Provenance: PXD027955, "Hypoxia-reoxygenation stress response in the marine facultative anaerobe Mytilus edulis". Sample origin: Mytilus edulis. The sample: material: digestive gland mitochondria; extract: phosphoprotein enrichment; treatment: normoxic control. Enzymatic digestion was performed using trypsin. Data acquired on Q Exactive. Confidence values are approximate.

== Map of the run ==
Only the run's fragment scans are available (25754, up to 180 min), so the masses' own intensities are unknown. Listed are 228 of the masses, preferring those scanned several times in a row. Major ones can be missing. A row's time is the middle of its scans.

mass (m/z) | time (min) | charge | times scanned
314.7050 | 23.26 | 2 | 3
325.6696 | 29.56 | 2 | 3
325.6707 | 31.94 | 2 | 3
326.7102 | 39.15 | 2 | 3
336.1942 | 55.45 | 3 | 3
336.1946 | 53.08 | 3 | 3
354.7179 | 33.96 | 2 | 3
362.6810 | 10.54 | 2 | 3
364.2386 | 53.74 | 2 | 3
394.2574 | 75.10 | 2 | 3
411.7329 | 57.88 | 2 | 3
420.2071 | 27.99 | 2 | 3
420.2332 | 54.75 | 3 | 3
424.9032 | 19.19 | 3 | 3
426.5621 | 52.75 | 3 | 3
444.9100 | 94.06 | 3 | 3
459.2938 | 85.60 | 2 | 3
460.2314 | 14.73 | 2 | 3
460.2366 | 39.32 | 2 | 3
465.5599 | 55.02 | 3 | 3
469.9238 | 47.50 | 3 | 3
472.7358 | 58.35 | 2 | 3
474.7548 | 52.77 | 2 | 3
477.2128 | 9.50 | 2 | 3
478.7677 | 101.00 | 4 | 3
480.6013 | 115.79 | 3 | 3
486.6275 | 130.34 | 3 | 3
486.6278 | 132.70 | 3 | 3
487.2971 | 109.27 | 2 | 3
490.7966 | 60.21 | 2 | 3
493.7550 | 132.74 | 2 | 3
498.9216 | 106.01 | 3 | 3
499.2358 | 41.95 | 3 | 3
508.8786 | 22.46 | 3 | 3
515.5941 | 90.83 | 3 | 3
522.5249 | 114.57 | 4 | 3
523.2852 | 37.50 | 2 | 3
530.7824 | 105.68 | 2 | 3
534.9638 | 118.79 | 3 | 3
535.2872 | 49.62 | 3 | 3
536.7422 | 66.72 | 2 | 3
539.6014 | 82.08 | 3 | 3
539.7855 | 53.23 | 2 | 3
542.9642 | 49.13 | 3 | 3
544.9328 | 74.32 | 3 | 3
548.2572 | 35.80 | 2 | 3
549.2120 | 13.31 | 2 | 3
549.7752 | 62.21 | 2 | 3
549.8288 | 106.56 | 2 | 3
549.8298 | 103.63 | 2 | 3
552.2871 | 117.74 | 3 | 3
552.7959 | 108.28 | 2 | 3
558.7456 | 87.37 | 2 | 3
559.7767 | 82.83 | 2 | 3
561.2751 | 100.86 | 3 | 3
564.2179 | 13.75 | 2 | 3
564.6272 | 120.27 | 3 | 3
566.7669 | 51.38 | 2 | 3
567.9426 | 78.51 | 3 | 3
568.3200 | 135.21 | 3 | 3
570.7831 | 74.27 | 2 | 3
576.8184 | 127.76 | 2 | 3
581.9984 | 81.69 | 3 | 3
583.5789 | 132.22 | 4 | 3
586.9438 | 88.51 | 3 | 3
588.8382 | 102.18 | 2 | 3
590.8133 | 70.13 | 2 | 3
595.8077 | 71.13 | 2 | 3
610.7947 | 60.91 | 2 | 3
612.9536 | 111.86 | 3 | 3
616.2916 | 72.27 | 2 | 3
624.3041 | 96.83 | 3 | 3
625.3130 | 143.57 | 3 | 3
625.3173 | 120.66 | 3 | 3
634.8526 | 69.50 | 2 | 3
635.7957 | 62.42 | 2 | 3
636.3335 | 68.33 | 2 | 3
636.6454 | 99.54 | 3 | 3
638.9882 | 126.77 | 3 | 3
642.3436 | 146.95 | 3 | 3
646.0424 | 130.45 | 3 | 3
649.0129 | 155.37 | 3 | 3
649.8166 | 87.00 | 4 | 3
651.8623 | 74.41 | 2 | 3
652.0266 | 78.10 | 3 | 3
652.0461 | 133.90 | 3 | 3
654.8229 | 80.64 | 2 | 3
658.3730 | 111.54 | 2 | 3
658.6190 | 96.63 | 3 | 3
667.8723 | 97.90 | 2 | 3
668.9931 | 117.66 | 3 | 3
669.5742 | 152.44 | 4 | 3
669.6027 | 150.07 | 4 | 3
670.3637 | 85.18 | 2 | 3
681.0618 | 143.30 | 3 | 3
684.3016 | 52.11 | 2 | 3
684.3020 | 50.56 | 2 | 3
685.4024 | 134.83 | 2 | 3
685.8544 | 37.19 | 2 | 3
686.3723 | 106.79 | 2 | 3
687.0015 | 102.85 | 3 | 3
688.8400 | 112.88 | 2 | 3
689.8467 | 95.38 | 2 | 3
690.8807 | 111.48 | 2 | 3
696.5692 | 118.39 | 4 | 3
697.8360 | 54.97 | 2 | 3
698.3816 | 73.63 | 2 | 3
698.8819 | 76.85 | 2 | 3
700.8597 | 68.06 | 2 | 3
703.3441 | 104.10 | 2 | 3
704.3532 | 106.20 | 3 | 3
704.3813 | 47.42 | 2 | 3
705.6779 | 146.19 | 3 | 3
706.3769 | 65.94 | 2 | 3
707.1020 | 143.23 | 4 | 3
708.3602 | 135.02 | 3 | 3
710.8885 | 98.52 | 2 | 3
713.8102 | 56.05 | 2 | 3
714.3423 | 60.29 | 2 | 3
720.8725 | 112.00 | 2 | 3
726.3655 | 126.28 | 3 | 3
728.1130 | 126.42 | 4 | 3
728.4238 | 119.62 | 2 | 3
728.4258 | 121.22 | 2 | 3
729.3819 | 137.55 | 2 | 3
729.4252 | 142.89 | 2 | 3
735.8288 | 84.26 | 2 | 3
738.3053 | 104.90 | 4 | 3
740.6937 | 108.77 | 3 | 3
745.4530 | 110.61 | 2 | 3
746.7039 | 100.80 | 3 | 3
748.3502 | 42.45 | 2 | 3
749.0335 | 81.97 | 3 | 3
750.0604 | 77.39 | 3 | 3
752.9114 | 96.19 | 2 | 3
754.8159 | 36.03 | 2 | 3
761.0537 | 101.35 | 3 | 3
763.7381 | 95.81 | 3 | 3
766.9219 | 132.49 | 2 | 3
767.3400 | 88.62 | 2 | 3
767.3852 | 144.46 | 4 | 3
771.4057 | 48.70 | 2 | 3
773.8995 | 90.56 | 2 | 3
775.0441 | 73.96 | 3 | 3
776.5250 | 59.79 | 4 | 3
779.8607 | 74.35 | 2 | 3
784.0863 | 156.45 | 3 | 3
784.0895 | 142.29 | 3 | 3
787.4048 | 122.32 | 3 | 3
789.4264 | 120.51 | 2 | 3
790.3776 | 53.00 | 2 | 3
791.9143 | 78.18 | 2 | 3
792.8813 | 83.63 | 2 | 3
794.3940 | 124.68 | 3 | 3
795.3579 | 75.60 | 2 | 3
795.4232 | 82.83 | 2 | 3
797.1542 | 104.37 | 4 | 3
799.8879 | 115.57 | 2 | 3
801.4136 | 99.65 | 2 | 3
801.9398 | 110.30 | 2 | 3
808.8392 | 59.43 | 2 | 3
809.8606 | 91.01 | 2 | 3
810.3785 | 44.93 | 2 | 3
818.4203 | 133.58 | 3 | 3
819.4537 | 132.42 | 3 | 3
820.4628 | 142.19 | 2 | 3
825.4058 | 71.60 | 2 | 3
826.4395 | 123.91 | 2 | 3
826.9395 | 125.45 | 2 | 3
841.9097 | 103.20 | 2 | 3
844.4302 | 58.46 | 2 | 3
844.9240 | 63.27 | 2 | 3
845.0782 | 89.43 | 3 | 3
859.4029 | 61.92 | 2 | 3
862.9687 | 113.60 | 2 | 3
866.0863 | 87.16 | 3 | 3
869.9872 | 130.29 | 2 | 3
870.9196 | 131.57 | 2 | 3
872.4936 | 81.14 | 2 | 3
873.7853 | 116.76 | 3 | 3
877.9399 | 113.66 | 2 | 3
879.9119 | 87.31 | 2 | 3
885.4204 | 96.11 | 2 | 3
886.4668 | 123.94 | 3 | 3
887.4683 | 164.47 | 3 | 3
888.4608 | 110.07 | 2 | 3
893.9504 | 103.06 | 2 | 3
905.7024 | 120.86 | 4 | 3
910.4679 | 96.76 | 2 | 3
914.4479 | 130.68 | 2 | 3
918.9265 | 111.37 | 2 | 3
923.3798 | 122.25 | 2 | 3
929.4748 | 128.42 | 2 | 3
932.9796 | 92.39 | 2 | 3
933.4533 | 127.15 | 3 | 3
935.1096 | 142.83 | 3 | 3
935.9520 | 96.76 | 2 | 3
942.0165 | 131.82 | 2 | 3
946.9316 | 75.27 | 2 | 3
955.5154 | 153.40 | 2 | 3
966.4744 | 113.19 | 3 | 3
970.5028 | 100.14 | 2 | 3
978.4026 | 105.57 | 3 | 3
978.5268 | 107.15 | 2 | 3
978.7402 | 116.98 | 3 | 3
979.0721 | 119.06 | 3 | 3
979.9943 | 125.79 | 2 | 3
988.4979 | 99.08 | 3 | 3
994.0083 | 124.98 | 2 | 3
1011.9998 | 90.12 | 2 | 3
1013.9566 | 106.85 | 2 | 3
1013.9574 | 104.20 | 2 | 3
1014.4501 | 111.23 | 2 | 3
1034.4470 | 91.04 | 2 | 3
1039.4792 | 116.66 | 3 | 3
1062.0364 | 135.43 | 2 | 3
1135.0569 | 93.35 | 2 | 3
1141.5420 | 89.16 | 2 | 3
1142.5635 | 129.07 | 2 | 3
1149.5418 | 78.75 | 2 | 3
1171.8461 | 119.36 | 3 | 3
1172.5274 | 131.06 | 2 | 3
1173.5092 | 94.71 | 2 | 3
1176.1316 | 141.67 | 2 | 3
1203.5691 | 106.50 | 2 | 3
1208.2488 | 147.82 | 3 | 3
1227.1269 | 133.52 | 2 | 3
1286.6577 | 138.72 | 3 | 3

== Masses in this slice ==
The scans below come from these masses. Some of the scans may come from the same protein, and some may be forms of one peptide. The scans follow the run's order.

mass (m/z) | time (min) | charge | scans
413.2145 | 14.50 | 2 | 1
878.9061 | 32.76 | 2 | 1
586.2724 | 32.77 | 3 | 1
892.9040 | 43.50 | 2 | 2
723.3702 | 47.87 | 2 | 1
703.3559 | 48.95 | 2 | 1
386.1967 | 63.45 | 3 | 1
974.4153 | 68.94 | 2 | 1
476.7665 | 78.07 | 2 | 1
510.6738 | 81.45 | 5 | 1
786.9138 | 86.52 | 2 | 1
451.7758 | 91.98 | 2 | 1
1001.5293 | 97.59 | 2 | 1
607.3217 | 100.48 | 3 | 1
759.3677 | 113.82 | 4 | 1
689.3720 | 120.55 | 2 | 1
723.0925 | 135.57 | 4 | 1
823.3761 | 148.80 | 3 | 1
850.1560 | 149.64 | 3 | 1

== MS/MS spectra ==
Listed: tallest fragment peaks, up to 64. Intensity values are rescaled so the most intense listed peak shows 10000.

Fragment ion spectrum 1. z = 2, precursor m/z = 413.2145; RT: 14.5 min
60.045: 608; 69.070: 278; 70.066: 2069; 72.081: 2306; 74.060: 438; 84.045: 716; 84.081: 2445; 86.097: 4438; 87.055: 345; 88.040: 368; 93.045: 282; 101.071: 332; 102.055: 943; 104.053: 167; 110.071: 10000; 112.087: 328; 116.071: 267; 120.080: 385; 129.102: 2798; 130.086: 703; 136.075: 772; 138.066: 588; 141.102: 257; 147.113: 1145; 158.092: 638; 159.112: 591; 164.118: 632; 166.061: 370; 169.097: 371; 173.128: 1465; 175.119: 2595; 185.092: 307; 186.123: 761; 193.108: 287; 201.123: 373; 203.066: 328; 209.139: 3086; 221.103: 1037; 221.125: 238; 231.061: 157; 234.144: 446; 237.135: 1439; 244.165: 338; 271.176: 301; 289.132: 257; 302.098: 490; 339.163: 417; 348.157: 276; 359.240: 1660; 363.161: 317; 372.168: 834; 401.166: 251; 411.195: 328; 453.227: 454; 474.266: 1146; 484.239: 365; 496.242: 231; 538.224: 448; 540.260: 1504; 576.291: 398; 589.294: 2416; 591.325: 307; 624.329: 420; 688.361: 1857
Assigned peaks: 72.081 V immonium; 86.097 L/I immonium; 88.040 D immonium; 110.071 H immonium; 112.087 R-17 immonium; 158.092 y1-17; 175.119 y1; 203.066 int DD-28; 209.139 a2; 231.061 int DD; 237.135 b2; 271.176 y2-17; 302.098 int DDA; 359.240 y3; 401.166 int VDDA; 474.266 y4; 538.224 b5; 589.294 y5; 688.361 y6
Rank 1: HVDDAIR (confidence 99%)
Protein: Leucine-rich repeat protein soc-2 homolog (MEDL_48890, A0A8S3U0Z1)

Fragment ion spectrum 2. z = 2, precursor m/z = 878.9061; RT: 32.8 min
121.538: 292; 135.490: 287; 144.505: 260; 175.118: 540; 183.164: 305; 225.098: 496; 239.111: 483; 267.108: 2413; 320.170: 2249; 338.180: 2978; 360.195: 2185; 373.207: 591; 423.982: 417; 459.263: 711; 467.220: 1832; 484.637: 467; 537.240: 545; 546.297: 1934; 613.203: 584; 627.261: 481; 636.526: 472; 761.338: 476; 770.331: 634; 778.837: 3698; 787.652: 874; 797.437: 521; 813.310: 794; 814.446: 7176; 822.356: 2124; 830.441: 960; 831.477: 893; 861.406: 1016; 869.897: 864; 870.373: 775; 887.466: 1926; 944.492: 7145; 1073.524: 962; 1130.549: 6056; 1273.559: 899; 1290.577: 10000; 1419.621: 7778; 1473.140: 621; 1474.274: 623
Assigned peaks: 175.118 y1; 225.098 int SH; 239.111 int HE-28; 267.108 int HE; 320.170 b3-18; 338.180 b3; 360.195 y3; 459.263 y4; 467.220 b4; 546.297 y5; 627.261 b5; 770.331 y15-17^2+; 778.837 y15^2+; 813.310 b7; 822.356 y16^2+; 830.441 y8; 869.897 precursor-18^2+; 870.373 precursor-17^2+; 887.466 y9; 944.492 y10; 1073.524 y11; 1130.549 y12; 1273.559 y13-17; 1290.577 y13; 1419.621 y14
Rank 1: LSHEC(+57.02)GEGGGNLSVGQR (confidence 99%)
Protein: ABC-type glutathione-S-conjugate transporter (MEDL_58074, A0A8S3UR05)

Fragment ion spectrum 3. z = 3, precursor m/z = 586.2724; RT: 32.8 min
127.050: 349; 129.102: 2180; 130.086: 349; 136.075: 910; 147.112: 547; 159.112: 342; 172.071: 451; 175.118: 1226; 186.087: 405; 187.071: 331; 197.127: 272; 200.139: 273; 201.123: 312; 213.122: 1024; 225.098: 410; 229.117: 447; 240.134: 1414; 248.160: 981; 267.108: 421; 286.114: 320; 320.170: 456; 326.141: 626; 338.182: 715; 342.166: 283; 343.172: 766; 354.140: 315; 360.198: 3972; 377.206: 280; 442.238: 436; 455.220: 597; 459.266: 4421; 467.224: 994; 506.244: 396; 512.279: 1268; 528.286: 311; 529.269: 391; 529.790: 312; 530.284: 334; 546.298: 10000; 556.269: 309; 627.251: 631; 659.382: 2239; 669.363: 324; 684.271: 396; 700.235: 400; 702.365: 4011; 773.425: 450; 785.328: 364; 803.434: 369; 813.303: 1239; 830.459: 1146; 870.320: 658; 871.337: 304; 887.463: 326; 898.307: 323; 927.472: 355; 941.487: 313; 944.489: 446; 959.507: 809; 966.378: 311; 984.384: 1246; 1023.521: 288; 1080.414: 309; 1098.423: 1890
The same neutral mass as scan 2, at another charge and at about the same time. The peaks in common include that scan's b4, b5, y1, y3, y4, y5, y9 and y10.
Assigned peaks: 172.071 int GN; 175.118 y1; 186.087 int GQ; 187.071 int GE; 201.123 b2; 225.098 int SH; 267.108 int HE; 286.114 int GGGN; 320.170 b3-18; 338.182 b3; 343.172 y3-17; 354.140 int SHE; 360.198 y3; 442.238 y4-17; 459.266 y4; 467.224 b4; 528.286 y5-18; 529.269 y5-17; 546.298 y5; 627.251 b5; 659.382 y6; 684.271 b6; 773.425 y7; 887.463 y9; 944.489 y10; 966.378 b10-18; 984.384 b10; 1080.414 b11-18; 1098.423 b11
Rank 1: LSHEC(+57.02)GEGGGNLSVGQR (confidence 99%)
Protein: ABC-type glutathione-S-conjugate transporter (MEDL_58074, A0A8S3UR05)

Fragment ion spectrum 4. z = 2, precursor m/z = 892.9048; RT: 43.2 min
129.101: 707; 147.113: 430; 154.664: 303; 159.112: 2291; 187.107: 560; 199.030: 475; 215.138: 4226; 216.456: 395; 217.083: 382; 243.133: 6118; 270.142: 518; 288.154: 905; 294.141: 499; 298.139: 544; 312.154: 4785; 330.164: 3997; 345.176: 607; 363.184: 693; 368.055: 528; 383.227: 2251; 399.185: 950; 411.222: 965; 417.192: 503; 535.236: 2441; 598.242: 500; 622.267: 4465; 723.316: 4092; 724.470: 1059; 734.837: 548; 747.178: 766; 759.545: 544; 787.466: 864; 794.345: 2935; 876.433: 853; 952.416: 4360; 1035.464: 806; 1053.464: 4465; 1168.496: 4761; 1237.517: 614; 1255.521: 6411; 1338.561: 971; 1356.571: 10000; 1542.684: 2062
Assigned peaks: 129.101 y1-18; 147.113 y1; 159.112 int SV-28; 187.107 int SV; 215.138 a2; 217.083 int ES; 243.133 b2; 270.142 int SVT-18; 288.154 int SVT; 312.154 b3-18; 330.164 b3; 345.176 y3-18; 363.184 y3; 411.222 b4-18; 535.236 y5; 622.267 y6; 723.316 y7; 794.345 y8; 952.416 y10; 1035.464 y11-18; 1053.464 y11; 1168.496 y12; 1237.517 y13-18; 1255.521 y13; 1338.561 y14-18; 1356.571 y14; 1542.684 y16
Rank 1: LESVTSDTGTATSGDESK (confidence 99%)
Protein: ABC-type glutathione-S-conjugate transporter (MEDL_58074, A0A8S3UR05)

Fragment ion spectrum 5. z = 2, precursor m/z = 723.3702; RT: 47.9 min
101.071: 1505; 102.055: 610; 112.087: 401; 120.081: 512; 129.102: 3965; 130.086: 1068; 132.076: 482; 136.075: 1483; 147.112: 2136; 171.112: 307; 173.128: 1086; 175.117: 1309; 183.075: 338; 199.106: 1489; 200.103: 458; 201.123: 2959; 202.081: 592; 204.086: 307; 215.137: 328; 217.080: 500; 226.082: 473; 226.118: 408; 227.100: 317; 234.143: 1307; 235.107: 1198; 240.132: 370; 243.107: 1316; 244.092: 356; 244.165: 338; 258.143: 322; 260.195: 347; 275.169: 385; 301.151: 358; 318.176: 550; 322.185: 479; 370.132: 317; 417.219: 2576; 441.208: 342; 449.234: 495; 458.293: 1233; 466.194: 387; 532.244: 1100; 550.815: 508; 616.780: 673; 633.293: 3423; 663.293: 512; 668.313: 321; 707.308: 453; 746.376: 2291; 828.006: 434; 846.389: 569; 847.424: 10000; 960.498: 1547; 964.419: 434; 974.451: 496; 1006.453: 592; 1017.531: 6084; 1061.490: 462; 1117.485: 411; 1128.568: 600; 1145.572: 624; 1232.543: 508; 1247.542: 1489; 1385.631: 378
Assigned peaks: 101.071 Q immonium; 112.087 R-17 immonium; 171.112 int GI; 175.117 y1; 202.081 int SN; 215.137 int IT; 217.080 int TD; 243.107 int NQ; 301.151 b3; 417.219 y3; 532.244 y4; 633.293 y5; 746.376 y6; 847.424 y7; 960.498 y8; 1017.531 y9; 1128.568 y10-17; 1145.572 y10
Rank 1: VSNQGITLTDNQR (confidence 99%)
Protein: TNS (MEDL_19678, A0A8S3R7Q8)

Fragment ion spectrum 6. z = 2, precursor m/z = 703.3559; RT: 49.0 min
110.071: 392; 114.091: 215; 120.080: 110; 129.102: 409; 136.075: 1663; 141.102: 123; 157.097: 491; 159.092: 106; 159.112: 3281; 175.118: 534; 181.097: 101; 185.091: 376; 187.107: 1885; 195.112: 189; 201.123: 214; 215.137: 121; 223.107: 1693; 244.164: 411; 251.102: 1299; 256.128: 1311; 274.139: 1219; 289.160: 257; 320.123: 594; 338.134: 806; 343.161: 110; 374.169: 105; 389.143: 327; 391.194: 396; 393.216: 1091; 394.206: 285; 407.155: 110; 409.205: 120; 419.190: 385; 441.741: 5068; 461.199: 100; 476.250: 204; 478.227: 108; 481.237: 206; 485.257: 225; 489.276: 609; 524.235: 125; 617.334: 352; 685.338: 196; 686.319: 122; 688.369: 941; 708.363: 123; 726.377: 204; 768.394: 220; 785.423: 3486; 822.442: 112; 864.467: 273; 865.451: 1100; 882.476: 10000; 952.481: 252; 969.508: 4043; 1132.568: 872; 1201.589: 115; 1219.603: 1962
Assigned peaks: 136.075 Y immonium; 157.097 int SP-28; 159.112 a2; 175.118 y1; 185.091 int SP; 187.107 b2; 195.112 int PP; 201.123 int SI; 223.107 int SY-28; 251.102 int SY; 256.128 b3-18; 274.139 b3; 289.160 y2; 320.123 int SYS-18; 338.134 int SYS; 393.216 y7^2+; 394.206 int PPAQ; 419.190 b4-18; 441.741 y8^2+; 476.250 y9-18^2+; 481.237 int PPAQS; 485.257 y9^2+; 489.276 y4; 524.235 b5; 617.334 y5; 688.369 y6; 768.394 y7-17; 785.423 y7; 864.467 y8-18; 865.451 y8-17; 882.476 y8; 952.481 y9-17; 969.508 y9; 1132.568 y10; 1201.589 y11-18; 1219.603 y11
Rank 1: SVSYSPPAQSINR (confidence 99%)
Protein: ABC-type glutathione-S-conjugate transporter (MEDL_58074, A0A8S3UR05)

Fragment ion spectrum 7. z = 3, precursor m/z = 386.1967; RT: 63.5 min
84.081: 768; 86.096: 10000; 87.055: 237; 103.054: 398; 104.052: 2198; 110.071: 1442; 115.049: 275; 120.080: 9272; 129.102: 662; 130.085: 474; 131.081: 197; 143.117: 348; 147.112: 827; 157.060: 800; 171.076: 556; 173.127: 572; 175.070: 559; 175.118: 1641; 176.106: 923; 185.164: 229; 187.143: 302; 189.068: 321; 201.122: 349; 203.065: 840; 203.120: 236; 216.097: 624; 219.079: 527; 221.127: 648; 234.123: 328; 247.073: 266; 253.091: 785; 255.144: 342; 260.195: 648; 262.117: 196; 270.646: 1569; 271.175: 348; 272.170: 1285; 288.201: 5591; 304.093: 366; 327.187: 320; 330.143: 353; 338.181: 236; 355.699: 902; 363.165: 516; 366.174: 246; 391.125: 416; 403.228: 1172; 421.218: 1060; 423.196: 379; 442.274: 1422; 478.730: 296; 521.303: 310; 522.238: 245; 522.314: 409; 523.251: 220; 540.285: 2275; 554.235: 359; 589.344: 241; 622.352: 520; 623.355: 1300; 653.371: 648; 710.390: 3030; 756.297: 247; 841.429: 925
Assigned peaks: 86.096 L/I immonium; 104.052 M immonium; 110.071 H immonium; 173.127 a2; 175.070 int SD-28; 175.118 y1; 189.068 int MG; 201.122 b2; 203.065 int SD; 219.079 int DM-28; 247.073 int DM; 253.091 int HD; 270.646 y4^2+; 271.175 y2-17; 288.201 y2; 304.093 int DMG; 327.187 y5^2+; 355.699 y6^2+; 366.174 int LHD; 391.125 int SDMG; 403.228 y3; 421.218 y7^2+; 423.196 int GLHD; 478.730 y8^2+; 540.285 y4; 653.371 y5; 710.390 y6; 841.429 y7
Rank 1: ISDMGLHDLR (confidence 99%)
Protein: ABC-type glutathione-S-conjugate transporter (MEDL_58074, A0A8S3UR05)

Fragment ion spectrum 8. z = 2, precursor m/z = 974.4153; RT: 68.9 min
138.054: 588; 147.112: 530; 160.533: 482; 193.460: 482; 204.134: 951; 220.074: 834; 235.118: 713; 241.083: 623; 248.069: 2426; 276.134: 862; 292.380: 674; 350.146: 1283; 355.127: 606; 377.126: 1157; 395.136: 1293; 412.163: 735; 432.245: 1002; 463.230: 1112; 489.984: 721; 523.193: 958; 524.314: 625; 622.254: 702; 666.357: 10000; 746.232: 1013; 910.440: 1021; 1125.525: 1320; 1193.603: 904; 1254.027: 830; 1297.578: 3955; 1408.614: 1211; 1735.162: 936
Assigned peaks: 147.112 y1; 204.134 y2; 220.074 a2; 235.118 int PH; 248.069 b2; 276.134 int FQ; 350.146 int PHD; 377.126 b3-18; 395.136 b3; 432.245 y4; 463.230 int DLPH; 523.193 b4; 666.357 y6; 1125.525 y10; 1297.578 y12; 1408.614 y13-17
Rank 1: C(+57.02)SFQQGDAC(+57.02)DLPHDIGK (confidence 99%)
Protein: Potassium channel subfamily K member 9,Potassium channel subfamily K member 10,Potassium channel subfamily K member 16 (MEDL_19329, A0A8S3RDV3)

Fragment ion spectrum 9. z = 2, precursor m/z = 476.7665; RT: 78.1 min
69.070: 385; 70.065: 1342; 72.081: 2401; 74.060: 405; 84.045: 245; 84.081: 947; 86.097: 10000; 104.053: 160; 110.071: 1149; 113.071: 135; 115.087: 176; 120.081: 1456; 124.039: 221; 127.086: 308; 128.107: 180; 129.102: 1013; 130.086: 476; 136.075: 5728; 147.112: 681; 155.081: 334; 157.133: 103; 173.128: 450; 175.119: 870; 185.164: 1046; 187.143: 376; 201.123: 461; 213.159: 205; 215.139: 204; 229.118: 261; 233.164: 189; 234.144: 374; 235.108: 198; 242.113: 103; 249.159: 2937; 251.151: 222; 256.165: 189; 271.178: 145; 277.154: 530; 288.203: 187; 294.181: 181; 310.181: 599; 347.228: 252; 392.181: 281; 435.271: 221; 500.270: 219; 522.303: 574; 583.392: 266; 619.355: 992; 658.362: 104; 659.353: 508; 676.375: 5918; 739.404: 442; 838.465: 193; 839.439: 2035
Assigned peaks: 70.065 P immonium; 86.097 L/I immonium; 120.081 F immonium; 127.086 int GP-28; 136.075 Y immonium; 155.081 int GP; 175.119 y1; 235.108 int SF; 242.113 int GPS; 249.159 a2; 271.178 y2-17; 277.154 b2; 288.203 y2; 310.181 y5^2+; 435.271 y3; 522.303 y4; 619.355 y5; 658.362 y6-18; 659.353 y6-17; 676.375 y6; 839.439 y7
Rank 1: IYGPSFLR (confidence 99%)
Protein: ABC-type glutathione-S-conjugate transporter (MEDL_58074, A0A8S3UR05)

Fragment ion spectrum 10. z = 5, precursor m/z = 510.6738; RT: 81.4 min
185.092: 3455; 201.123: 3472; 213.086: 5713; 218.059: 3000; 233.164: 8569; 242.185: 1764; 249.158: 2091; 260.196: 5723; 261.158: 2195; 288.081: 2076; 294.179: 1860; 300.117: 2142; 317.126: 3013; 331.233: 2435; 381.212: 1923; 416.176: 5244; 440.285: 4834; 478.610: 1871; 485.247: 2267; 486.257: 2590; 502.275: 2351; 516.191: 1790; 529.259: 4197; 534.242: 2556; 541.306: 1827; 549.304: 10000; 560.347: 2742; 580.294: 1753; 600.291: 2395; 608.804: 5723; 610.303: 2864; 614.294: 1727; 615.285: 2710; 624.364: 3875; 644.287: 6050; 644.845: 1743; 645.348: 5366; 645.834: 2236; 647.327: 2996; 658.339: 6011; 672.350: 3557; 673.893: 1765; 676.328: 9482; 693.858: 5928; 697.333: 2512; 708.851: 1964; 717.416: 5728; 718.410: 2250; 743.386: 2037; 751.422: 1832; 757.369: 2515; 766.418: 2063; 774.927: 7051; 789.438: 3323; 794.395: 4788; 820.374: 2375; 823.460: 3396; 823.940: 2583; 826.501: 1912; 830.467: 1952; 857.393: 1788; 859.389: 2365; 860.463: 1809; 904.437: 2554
Assigned peaks: 233.164 a2; 242.185 y2-18; 260.196 y2; 261.158 b2; 288.081 int N(+0.98)GD; 300.117 int PDS; 331.233 y3; 416.176 int KN(+0.98)GD; 478.610 y13^3+; 549.304 y15^3+; 624.364 y11^2+; 673.893 y12^2+; 676.328 b6; 717.416 y13^2+; 766.418 y14-17^2+; 774.927 y14^2+; 823.460 y15^2+; 826.501 y8; 904.437 b8
Rank 1: FLKN(+0.98)GDLDPDSVQHRPLEGVAIK (confidence 85%); or other (confidence 15%)
Protein: ABC-type glutathione-S-conjugate transporter (MEDL_58074, A0A8S3UR05)

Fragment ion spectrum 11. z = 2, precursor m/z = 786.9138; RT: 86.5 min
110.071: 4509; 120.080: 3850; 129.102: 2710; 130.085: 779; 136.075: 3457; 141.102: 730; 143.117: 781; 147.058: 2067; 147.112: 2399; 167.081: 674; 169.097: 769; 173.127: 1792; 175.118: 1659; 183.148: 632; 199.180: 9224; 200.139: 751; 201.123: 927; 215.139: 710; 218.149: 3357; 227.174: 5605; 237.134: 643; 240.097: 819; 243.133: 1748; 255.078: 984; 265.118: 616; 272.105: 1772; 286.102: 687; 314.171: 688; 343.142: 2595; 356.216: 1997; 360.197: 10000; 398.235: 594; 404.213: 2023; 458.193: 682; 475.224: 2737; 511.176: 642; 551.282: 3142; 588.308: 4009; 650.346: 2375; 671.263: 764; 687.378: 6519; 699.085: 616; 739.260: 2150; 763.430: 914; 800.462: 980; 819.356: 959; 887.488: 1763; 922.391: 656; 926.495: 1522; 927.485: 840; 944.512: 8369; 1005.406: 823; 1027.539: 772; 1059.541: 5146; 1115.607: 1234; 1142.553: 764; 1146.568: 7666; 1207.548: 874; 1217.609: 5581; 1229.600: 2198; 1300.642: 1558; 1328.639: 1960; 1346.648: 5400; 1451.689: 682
Assigned peaks: 173.127 int SI-28; 175.118 y1; 199.180 a2; 201.123 int SI; 215.139 int IE-28; 227.174 b2; 243.133 int IE; 314.171 int IEA; 356.216 b3; 360.197 y3; 458.193 y4-17; 475.224 y4; 588.308 y5; 687.378 y6; 800.462 y7; 887.488 y8; 926.495 y9-18; 927.485 y9-17; 944.512 y9; 1059.541 y10; 1146.568 y11; 1217.609 y12; 1328.639 y13-18; 1346.648 y13
Rank 1: LIEASDGSIVIDGQR (confidence 99%)
Protein: ABC-type glutathione-S-conjugate transporter (MEDL_58074, A0A8S3UR05)

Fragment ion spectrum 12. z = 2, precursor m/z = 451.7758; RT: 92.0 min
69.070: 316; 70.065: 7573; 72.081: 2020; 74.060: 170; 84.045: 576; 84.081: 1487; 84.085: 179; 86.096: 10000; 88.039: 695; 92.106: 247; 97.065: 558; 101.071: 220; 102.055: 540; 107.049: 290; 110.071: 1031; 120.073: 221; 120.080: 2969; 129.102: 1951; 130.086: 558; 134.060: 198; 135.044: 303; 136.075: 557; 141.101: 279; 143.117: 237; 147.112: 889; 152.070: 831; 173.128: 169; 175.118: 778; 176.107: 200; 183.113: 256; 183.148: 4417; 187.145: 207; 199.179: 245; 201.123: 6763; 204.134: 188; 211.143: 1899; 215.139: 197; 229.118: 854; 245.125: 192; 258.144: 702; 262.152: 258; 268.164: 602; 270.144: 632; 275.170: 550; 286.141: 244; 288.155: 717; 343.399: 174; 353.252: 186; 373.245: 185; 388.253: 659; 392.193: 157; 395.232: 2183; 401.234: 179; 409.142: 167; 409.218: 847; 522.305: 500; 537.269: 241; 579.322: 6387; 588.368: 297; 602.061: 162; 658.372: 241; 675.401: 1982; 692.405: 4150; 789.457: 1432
Assigned peaks: 70.065 P immonium; 86.096 L/I immonium; 120.080 F immonium; 175.118 y1; 183.148 a2; 211.143 b2; 245.125 y2-17; 262.152 y2; 268.164 int PLG; 392.193 y3-17; 395.232 y7^2+; 409.218 y3; 522.305 y4; 579.322 y5; 692.405 y6; 789.457 y7
Rank 1: IPLGIFSR (confidence 99%)
Protein: Leucine-rich repeat protein soc-2 homolog (MEDL_48890, A0A8S3U0Z1)

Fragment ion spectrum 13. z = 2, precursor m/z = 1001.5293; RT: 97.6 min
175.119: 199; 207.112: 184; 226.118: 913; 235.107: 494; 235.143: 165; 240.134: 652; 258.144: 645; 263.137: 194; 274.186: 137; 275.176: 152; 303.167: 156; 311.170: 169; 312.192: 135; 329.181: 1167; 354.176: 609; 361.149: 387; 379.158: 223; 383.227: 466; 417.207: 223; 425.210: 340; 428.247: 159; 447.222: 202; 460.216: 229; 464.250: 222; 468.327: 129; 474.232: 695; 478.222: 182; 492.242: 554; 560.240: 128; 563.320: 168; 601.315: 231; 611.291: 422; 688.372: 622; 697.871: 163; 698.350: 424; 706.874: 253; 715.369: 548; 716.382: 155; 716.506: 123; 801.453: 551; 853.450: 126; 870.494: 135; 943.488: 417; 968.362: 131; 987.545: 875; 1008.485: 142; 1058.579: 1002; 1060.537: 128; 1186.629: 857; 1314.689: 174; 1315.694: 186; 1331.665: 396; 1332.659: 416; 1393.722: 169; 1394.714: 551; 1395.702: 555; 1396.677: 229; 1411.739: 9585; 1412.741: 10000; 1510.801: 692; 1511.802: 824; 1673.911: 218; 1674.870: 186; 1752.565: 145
Assigned peaks: 175.119 y1; 207.112 int AY-28; 226.118 int PQ; 235.107 int AY; 235.143 int YV-28; 240.134 b3-18; 258.144 b3; 263.137 int YV; 274.186 y2; 311.170 b4-18; 329.181 b4; 354.176 int PQQ; 425.210 int PQQA; 464.250 a5; 474.232 b5-18; 492.242 b5; 611.291 int PQQAW; 688.372 b7; 697.871 y12-17^2+; 801.453 y7; 987.545 y8; 1058.579 y9; 1186.629 y10; 1314.689 b12; 1315.694 b12 isotope; 1393.722 y12-18; 1394.714 y12-17; 1411.739 y12; 1412.741 y12 isotope; 1510.801 y13; 1511.802 y13 isotope
Rank 1: GSIAYVPQQAWIQNATVR (confidence 99%)
Protein: ABC-type glutathione-S-conjugate transporter (MEDL_58074, A0A8S3UR05)

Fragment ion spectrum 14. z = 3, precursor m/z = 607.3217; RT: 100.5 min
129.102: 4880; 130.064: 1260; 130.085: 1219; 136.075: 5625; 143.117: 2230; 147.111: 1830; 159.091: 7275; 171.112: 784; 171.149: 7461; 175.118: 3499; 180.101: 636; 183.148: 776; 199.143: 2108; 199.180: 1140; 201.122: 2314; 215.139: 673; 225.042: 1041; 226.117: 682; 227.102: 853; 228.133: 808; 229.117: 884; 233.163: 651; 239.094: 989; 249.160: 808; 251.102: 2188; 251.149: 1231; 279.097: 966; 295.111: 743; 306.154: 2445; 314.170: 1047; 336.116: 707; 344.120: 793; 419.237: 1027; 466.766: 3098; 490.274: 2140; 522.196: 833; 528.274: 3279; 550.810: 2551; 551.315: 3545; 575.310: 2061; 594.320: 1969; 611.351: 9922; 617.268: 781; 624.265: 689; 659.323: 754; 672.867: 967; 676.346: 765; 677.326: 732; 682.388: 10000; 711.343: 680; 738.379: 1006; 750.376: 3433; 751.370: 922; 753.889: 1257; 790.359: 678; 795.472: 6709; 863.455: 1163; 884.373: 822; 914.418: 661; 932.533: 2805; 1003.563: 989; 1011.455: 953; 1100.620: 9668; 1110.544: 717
Assigned peaks: 136.075 Y immonium; 159.091 W immonium; 171.149 a2; 175.118 y1; 199.143 b2; 251.102 int DY-28; 251.149 int HL; 279.097 int DY; 306.154 int PAH; 314.170 b3; 336.116 int DYG; 419.237 int PAHL; 466.766 y8^2+; 490.274 int PAHLA; 522.196 int DYGW; 550.810 y10^2+; 594.320 y5-17; 611.351 y5; 682.388 y6; 753.889 y13^2+; 795.472 y7; 932.533 y8; 1003.563 y9; 1100.620 y10
Rank 1: VVDYGWPAHLAPPLER (confidence 99%)
Protein: TNS (MEDL_19678, A0A8S3R7Q8)

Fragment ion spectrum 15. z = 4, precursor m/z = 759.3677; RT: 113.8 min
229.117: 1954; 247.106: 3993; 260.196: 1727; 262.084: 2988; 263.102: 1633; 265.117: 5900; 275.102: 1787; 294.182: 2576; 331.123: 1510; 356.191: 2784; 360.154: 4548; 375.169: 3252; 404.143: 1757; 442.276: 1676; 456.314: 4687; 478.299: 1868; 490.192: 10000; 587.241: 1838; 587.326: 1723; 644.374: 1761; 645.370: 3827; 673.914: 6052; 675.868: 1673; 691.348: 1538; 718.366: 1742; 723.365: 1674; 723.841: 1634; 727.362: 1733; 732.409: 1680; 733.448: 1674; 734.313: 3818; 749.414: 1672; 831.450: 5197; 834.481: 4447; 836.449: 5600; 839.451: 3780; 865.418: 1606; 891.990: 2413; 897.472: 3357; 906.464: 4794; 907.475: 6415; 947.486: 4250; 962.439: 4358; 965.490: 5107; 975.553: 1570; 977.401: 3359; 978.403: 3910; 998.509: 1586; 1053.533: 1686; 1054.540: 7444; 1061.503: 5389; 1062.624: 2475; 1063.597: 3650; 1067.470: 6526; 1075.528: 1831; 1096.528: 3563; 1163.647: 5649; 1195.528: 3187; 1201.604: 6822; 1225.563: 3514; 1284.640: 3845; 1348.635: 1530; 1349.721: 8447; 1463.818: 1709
Assigned peaks: 262.084 b2; 331.123 int DSQ; 360.154 int DPF; 375.169 b3; 490.192 b4; 587.241 b5; 733.448 y6; 734.313 b6; 839.451 y14^2+; 947.486 y16^2+; 975.553 y8; 977.401 b8; 978.403 b8 isotope; 1163.647 y10; 1349.721 y11
Rank 1: M(+15.99)NLDPFDQYTDSQIWTSLEHAHLKK via the M+1 peak (confidence 99%)
Protein: ABC-type glutathione-S-conjugate transporter (MEDL_58074, A0A8S3UR05)

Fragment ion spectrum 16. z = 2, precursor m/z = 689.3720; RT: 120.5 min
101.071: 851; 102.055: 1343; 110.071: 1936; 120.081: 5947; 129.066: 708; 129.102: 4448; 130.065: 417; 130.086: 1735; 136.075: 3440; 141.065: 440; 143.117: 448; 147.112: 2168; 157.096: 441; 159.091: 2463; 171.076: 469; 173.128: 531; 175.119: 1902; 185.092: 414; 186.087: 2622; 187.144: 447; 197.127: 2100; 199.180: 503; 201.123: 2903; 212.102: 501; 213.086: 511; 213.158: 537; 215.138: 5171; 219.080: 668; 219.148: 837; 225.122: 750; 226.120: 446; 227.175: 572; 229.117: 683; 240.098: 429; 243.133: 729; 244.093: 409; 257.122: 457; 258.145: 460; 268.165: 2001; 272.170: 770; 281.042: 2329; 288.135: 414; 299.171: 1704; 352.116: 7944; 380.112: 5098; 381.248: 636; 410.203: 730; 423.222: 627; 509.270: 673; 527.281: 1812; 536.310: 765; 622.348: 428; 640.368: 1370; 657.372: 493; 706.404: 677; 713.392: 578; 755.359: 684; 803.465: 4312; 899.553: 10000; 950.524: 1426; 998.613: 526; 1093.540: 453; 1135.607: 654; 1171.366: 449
Assigned peaks: 101.071 Q immonium; 102.055 a1; 120.081 F immonium; 129.102 y1-18; 130.086 y1-17; 147.112 y1; 215.138 a2; 225.122 b2-18; 243.133 b2; 258.145 y2-18; 268.165 int PGL; 299.171 int IGQ; 381.248 int PGLI; 410.203 b4-18; 423.222 y3; 536.310 y4; 706.404 y6; 803.465 y7; 950.524 y8; 1135.607 y10
Rank 1: EIGQFPGLIFEK (confidence 99%)
Protein: BTB domain-containing protein (MEDL_69109, A0A8S3VSS4)

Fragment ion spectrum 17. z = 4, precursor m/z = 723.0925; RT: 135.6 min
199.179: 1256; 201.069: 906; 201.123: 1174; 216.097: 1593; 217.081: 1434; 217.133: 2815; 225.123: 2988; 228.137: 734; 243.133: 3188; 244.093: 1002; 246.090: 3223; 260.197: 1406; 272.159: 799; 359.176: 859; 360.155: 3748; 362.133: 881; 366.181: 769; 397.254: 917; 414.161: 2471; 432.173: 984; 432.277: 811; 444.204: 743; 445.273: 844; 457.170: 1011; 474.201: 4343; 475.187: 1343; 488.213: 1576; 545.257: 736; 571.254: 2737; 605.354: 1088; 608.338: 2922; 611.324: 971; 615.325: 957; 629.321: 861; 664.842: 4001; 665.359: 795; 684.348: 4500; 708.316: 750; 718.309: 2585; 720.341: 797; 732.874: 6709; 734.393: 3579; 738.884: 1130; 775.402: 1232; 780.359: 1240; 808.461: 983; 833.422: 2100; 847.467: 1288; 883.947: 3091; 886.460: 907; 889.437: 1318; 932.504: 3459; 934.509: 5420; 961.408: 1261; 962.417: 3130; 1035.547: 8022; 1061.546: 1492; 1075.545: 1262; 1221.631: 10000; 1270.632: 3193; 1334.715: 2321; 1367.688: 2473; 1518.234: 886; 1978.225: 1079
Assigned peaks: 246.090 b2; 260.197 y2; 359.176 b3; 360.155 int DPF; 397.254 y3; 432.173 int TDSQ; 457.170 b4-17; 474.201 b4; 488.213 int PFDQ; 571.254 b5; 605.354 y5; 611.324 y10^2+; 718.309 b6; 734.393 y6; 775.402 y13^2+; 847.467 y7; 934.509 y8; 961.408 b8; 1035.547 y9; 1221.631 y10; 1334.715 y11
Rank 1: MNLDPFDQYTDSQIWTSLEHAHLK (confidence 99%)
Protein: ABC-type glutathione-S-conjugate transporter (MEDL_58074, A0A8S3UR05)

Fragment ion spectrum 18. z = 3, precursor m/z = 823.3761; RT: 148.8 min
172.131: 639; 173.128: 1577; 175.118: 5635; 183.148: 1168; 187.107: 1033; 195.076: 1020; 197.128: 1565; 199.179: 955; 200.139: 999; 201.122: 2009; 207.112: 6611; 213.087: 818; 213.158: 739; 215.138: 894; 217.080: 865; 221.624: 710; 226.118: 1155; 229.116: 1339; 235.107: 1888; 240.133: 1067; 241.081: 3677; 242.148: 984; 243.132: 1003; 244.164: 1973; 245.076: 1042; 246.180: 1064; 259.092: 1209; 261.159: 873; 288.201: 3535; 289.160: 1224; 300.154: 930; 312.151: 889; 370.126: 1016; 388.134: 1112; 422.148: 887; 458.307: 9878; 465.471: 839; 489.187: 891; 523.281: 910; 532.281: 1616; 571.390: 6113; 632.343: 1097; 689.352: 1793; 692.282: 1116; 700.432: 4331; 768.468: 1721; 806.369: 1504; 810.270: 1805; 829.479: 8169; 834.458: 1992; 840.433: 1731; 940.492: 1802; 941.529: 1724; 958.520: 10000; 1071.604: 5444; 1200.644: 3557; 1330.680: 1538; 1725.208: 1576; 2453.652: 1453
Assigned peaks: 173.128 int VT-28; 175.118 y1; 201.122 int VT; 207.112 a2; 215.138 int EI-28; 217.080 int ES; 235.107 b2; 241.081 int EE-18; 243.132 int EI; 245.076 int ED; 259.092 int EE; 288.201 y2; 300.154 int ELG; 370.126 int EEE-18; 388.134 int EEE; 458.307 y4; 571.390 y5; 700.432 y6; 810.270 b7; 829.479 y7; 958.520 y8; 1071.604 y9; 1200.644 y10
Rank 1: SFEDESDVTEEEIEEELGIIR (confidence 99%)
Protein: Signal recognition particle subunit SRP72 (MEDL_68478, A0A8S3VH05)

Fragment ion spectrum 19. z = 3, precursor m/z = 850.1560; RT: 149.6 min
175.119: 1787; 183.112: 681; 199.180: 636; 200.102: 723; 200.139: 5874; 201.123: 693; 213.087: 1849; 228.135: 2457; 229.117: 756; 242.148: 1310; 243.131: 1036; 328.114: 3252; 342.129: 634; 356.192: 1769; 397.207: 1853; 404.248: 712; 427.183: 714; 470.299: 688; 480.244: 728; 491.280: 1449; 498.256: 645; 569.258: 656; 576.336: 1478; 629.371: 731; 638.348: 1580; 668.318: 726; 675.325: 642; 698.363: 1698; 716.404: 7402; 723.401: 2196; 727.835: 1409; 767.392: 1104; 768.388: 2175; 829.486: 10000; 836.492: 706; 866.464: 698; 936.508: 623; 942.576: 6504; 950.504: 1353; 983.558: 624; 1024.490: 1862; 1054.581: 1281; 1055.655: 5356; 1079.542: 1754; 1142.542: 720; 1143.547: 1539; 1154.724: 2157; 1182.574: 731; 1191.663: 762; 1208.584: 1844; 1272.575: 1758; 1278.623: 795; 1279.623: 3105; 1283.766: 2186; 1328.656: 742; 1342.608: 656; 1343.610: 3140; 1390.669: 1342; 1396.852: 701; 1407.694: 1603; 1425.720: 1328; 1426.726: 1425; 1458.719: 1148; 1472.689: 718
Assigned peaks: 175.119 y1; 328.114 int PDD; 427.183 b4; 470.299 int KLEV; 569.258 int PDDIQ; 629.371 y5; 668.318 b6; 716.404 y6; 829.486 y7; 942.576 y8; 1024.490 b9; 1055.655 y9; 1154.724 y10; 1283.766 y11; 1396.852 y12
Rank 1: VPDDIQNLEKLEVLILSNNLLR (confidence 90%)
Protein: Leucine-rich repeat protein soc-2 homolog (MEDL_48890, A0A8S3U0Z1)
Likely co-fragmented peptide: NIQAEEM(+15.99)VEFSSGLK (2+, m/z 849.41): 228.135 b2; 356.192 b3; 404.248 y4; 491.280 y5; 638.348 y6; 767.392 y7; 866.464 y8; 1142.542 y10; 1342.608 y12

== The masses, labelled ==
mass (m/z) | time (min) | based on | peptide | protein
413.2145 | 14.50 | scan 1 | HVDDAIR | Leucine-rich repeat protein soc-2 homolog (A0A8S3U0Z1)
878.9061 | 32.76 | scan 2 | LSHEC(+57.02)GEGGGNLSVGQR | ABC-type glutathione-S-conjugate transporter (A0A8S3UR05)
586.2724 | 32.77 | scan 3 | LSHEC(+57.02)GEGGGNLSVGQR | ABC-type glutathione-S-conjugate transporter (A0A8S3UR05)
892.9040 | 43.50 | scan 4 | LESVTSDTGTATSGDESK | ABC-type glutathione-S-conjugate transporter (A0A8S3UR05)
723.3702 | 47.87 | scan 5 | VSNQGITLTDNQR | TNS (A0A8S3R7Q8)
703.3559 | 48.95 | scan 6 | SVSYSPPAQSINR | ABC-type glutathione-S-conjugate transporter (A0A8S3UR05)
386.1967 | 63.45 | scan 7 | ISDMGLHDLR | ABC-type glutathione-S-conjugate transporter (A0A8S3UR05)
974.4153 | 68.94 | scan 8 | C(+57.02)SFQQGDAC(+57.02)DLPHDIGK | Potassium channel subfamily K member 9,Potassium channel subfamily K member 10,Potassium channel subfamily K member 16 (A0A8S3RDV3)
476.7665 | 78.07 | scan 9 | IYGPSFLR | ABC-type glutathione-S-conjugate transporter (A0A8S3UR05)
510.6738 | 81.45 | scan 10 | FLKN(+0.98)GDLDPDSVQHRPLEGVAIK | ABC-type glutathione-S-conjugate transporter (A0A8S3UR05)
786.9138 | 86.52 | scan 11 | LIEASDGSIVIDGQR | ABC-type glutathione-S-conjugate transporter (A0A8S3UR05)
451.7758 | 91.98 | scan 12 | IPLGIFSR | Leucine-rich repeat protein soc-2 homolog (A0A8S3U0Z1)
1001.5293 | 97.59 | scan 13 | GSIAYVPQQAWIQNATVR | ABC-type glutathione-S-conjugate transporter (A0A8S3UR05)
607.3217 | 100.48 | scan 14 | VVDYGWPAHLAPPLER | TNS (A0A8S3R7Q8)
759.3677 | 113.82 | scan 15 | M(+15.99)NLDPFDQYTDSQIWTSLEHAHLKK via the M+1 peak | ABC-type glutathione-S-conjugate transporter (A0A8S3UR05)
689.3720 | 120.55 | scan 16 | EIGQFPGLIFEK | BTB domain-containing protein (A0A8S3VSS4)
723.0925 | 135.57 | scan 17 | MNLDPFDQYTDSQIWTSLEHAHLK | ABC-type glutathione-S-conjugate transporter (A0A8S3UR05)
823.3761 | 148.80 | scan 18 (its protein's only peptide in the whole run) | SFEDESDVTEEEIEEELGIIR | Signal recognition particle subunit SRP72 (A0A8S3VH05) (rests on one peptide)
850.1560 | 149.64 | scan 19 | VPDDIQNLEKLEVLILSNNLLR | Leucine-rich repeat protein soc-2 homolog (A0A8S3U0Z1)

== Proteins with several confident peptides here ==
- Scans 1, 12 and 19: 3 peptides of Leucine-rich repeat protein soc-2 homolog (MEDL_48890, A0A8S3U0Z1). These scans cover residues 246-252, 410-417 and 457-478 of its 622 residues.
- Scans 2, 3, 4, 6, 7, 9, 10, 11, 13, 15 and 17: 10 peptides of ABC-type glutathione-S-conjugate transporter (MEDL_58074, A0A8S3UR05). These scans cover residues 184-196, 236-243, 583-605, 666-683, 860-877, 1308-1332, 1547-1571 and 1580-1596 of its 1942 residues.
- Scans 5 and 14: 2 peptides of TNS (MEDL_19678, A0A8S3R7Q8). These scans cover residues 200-215 and 1720-1732 of its 1818 residues.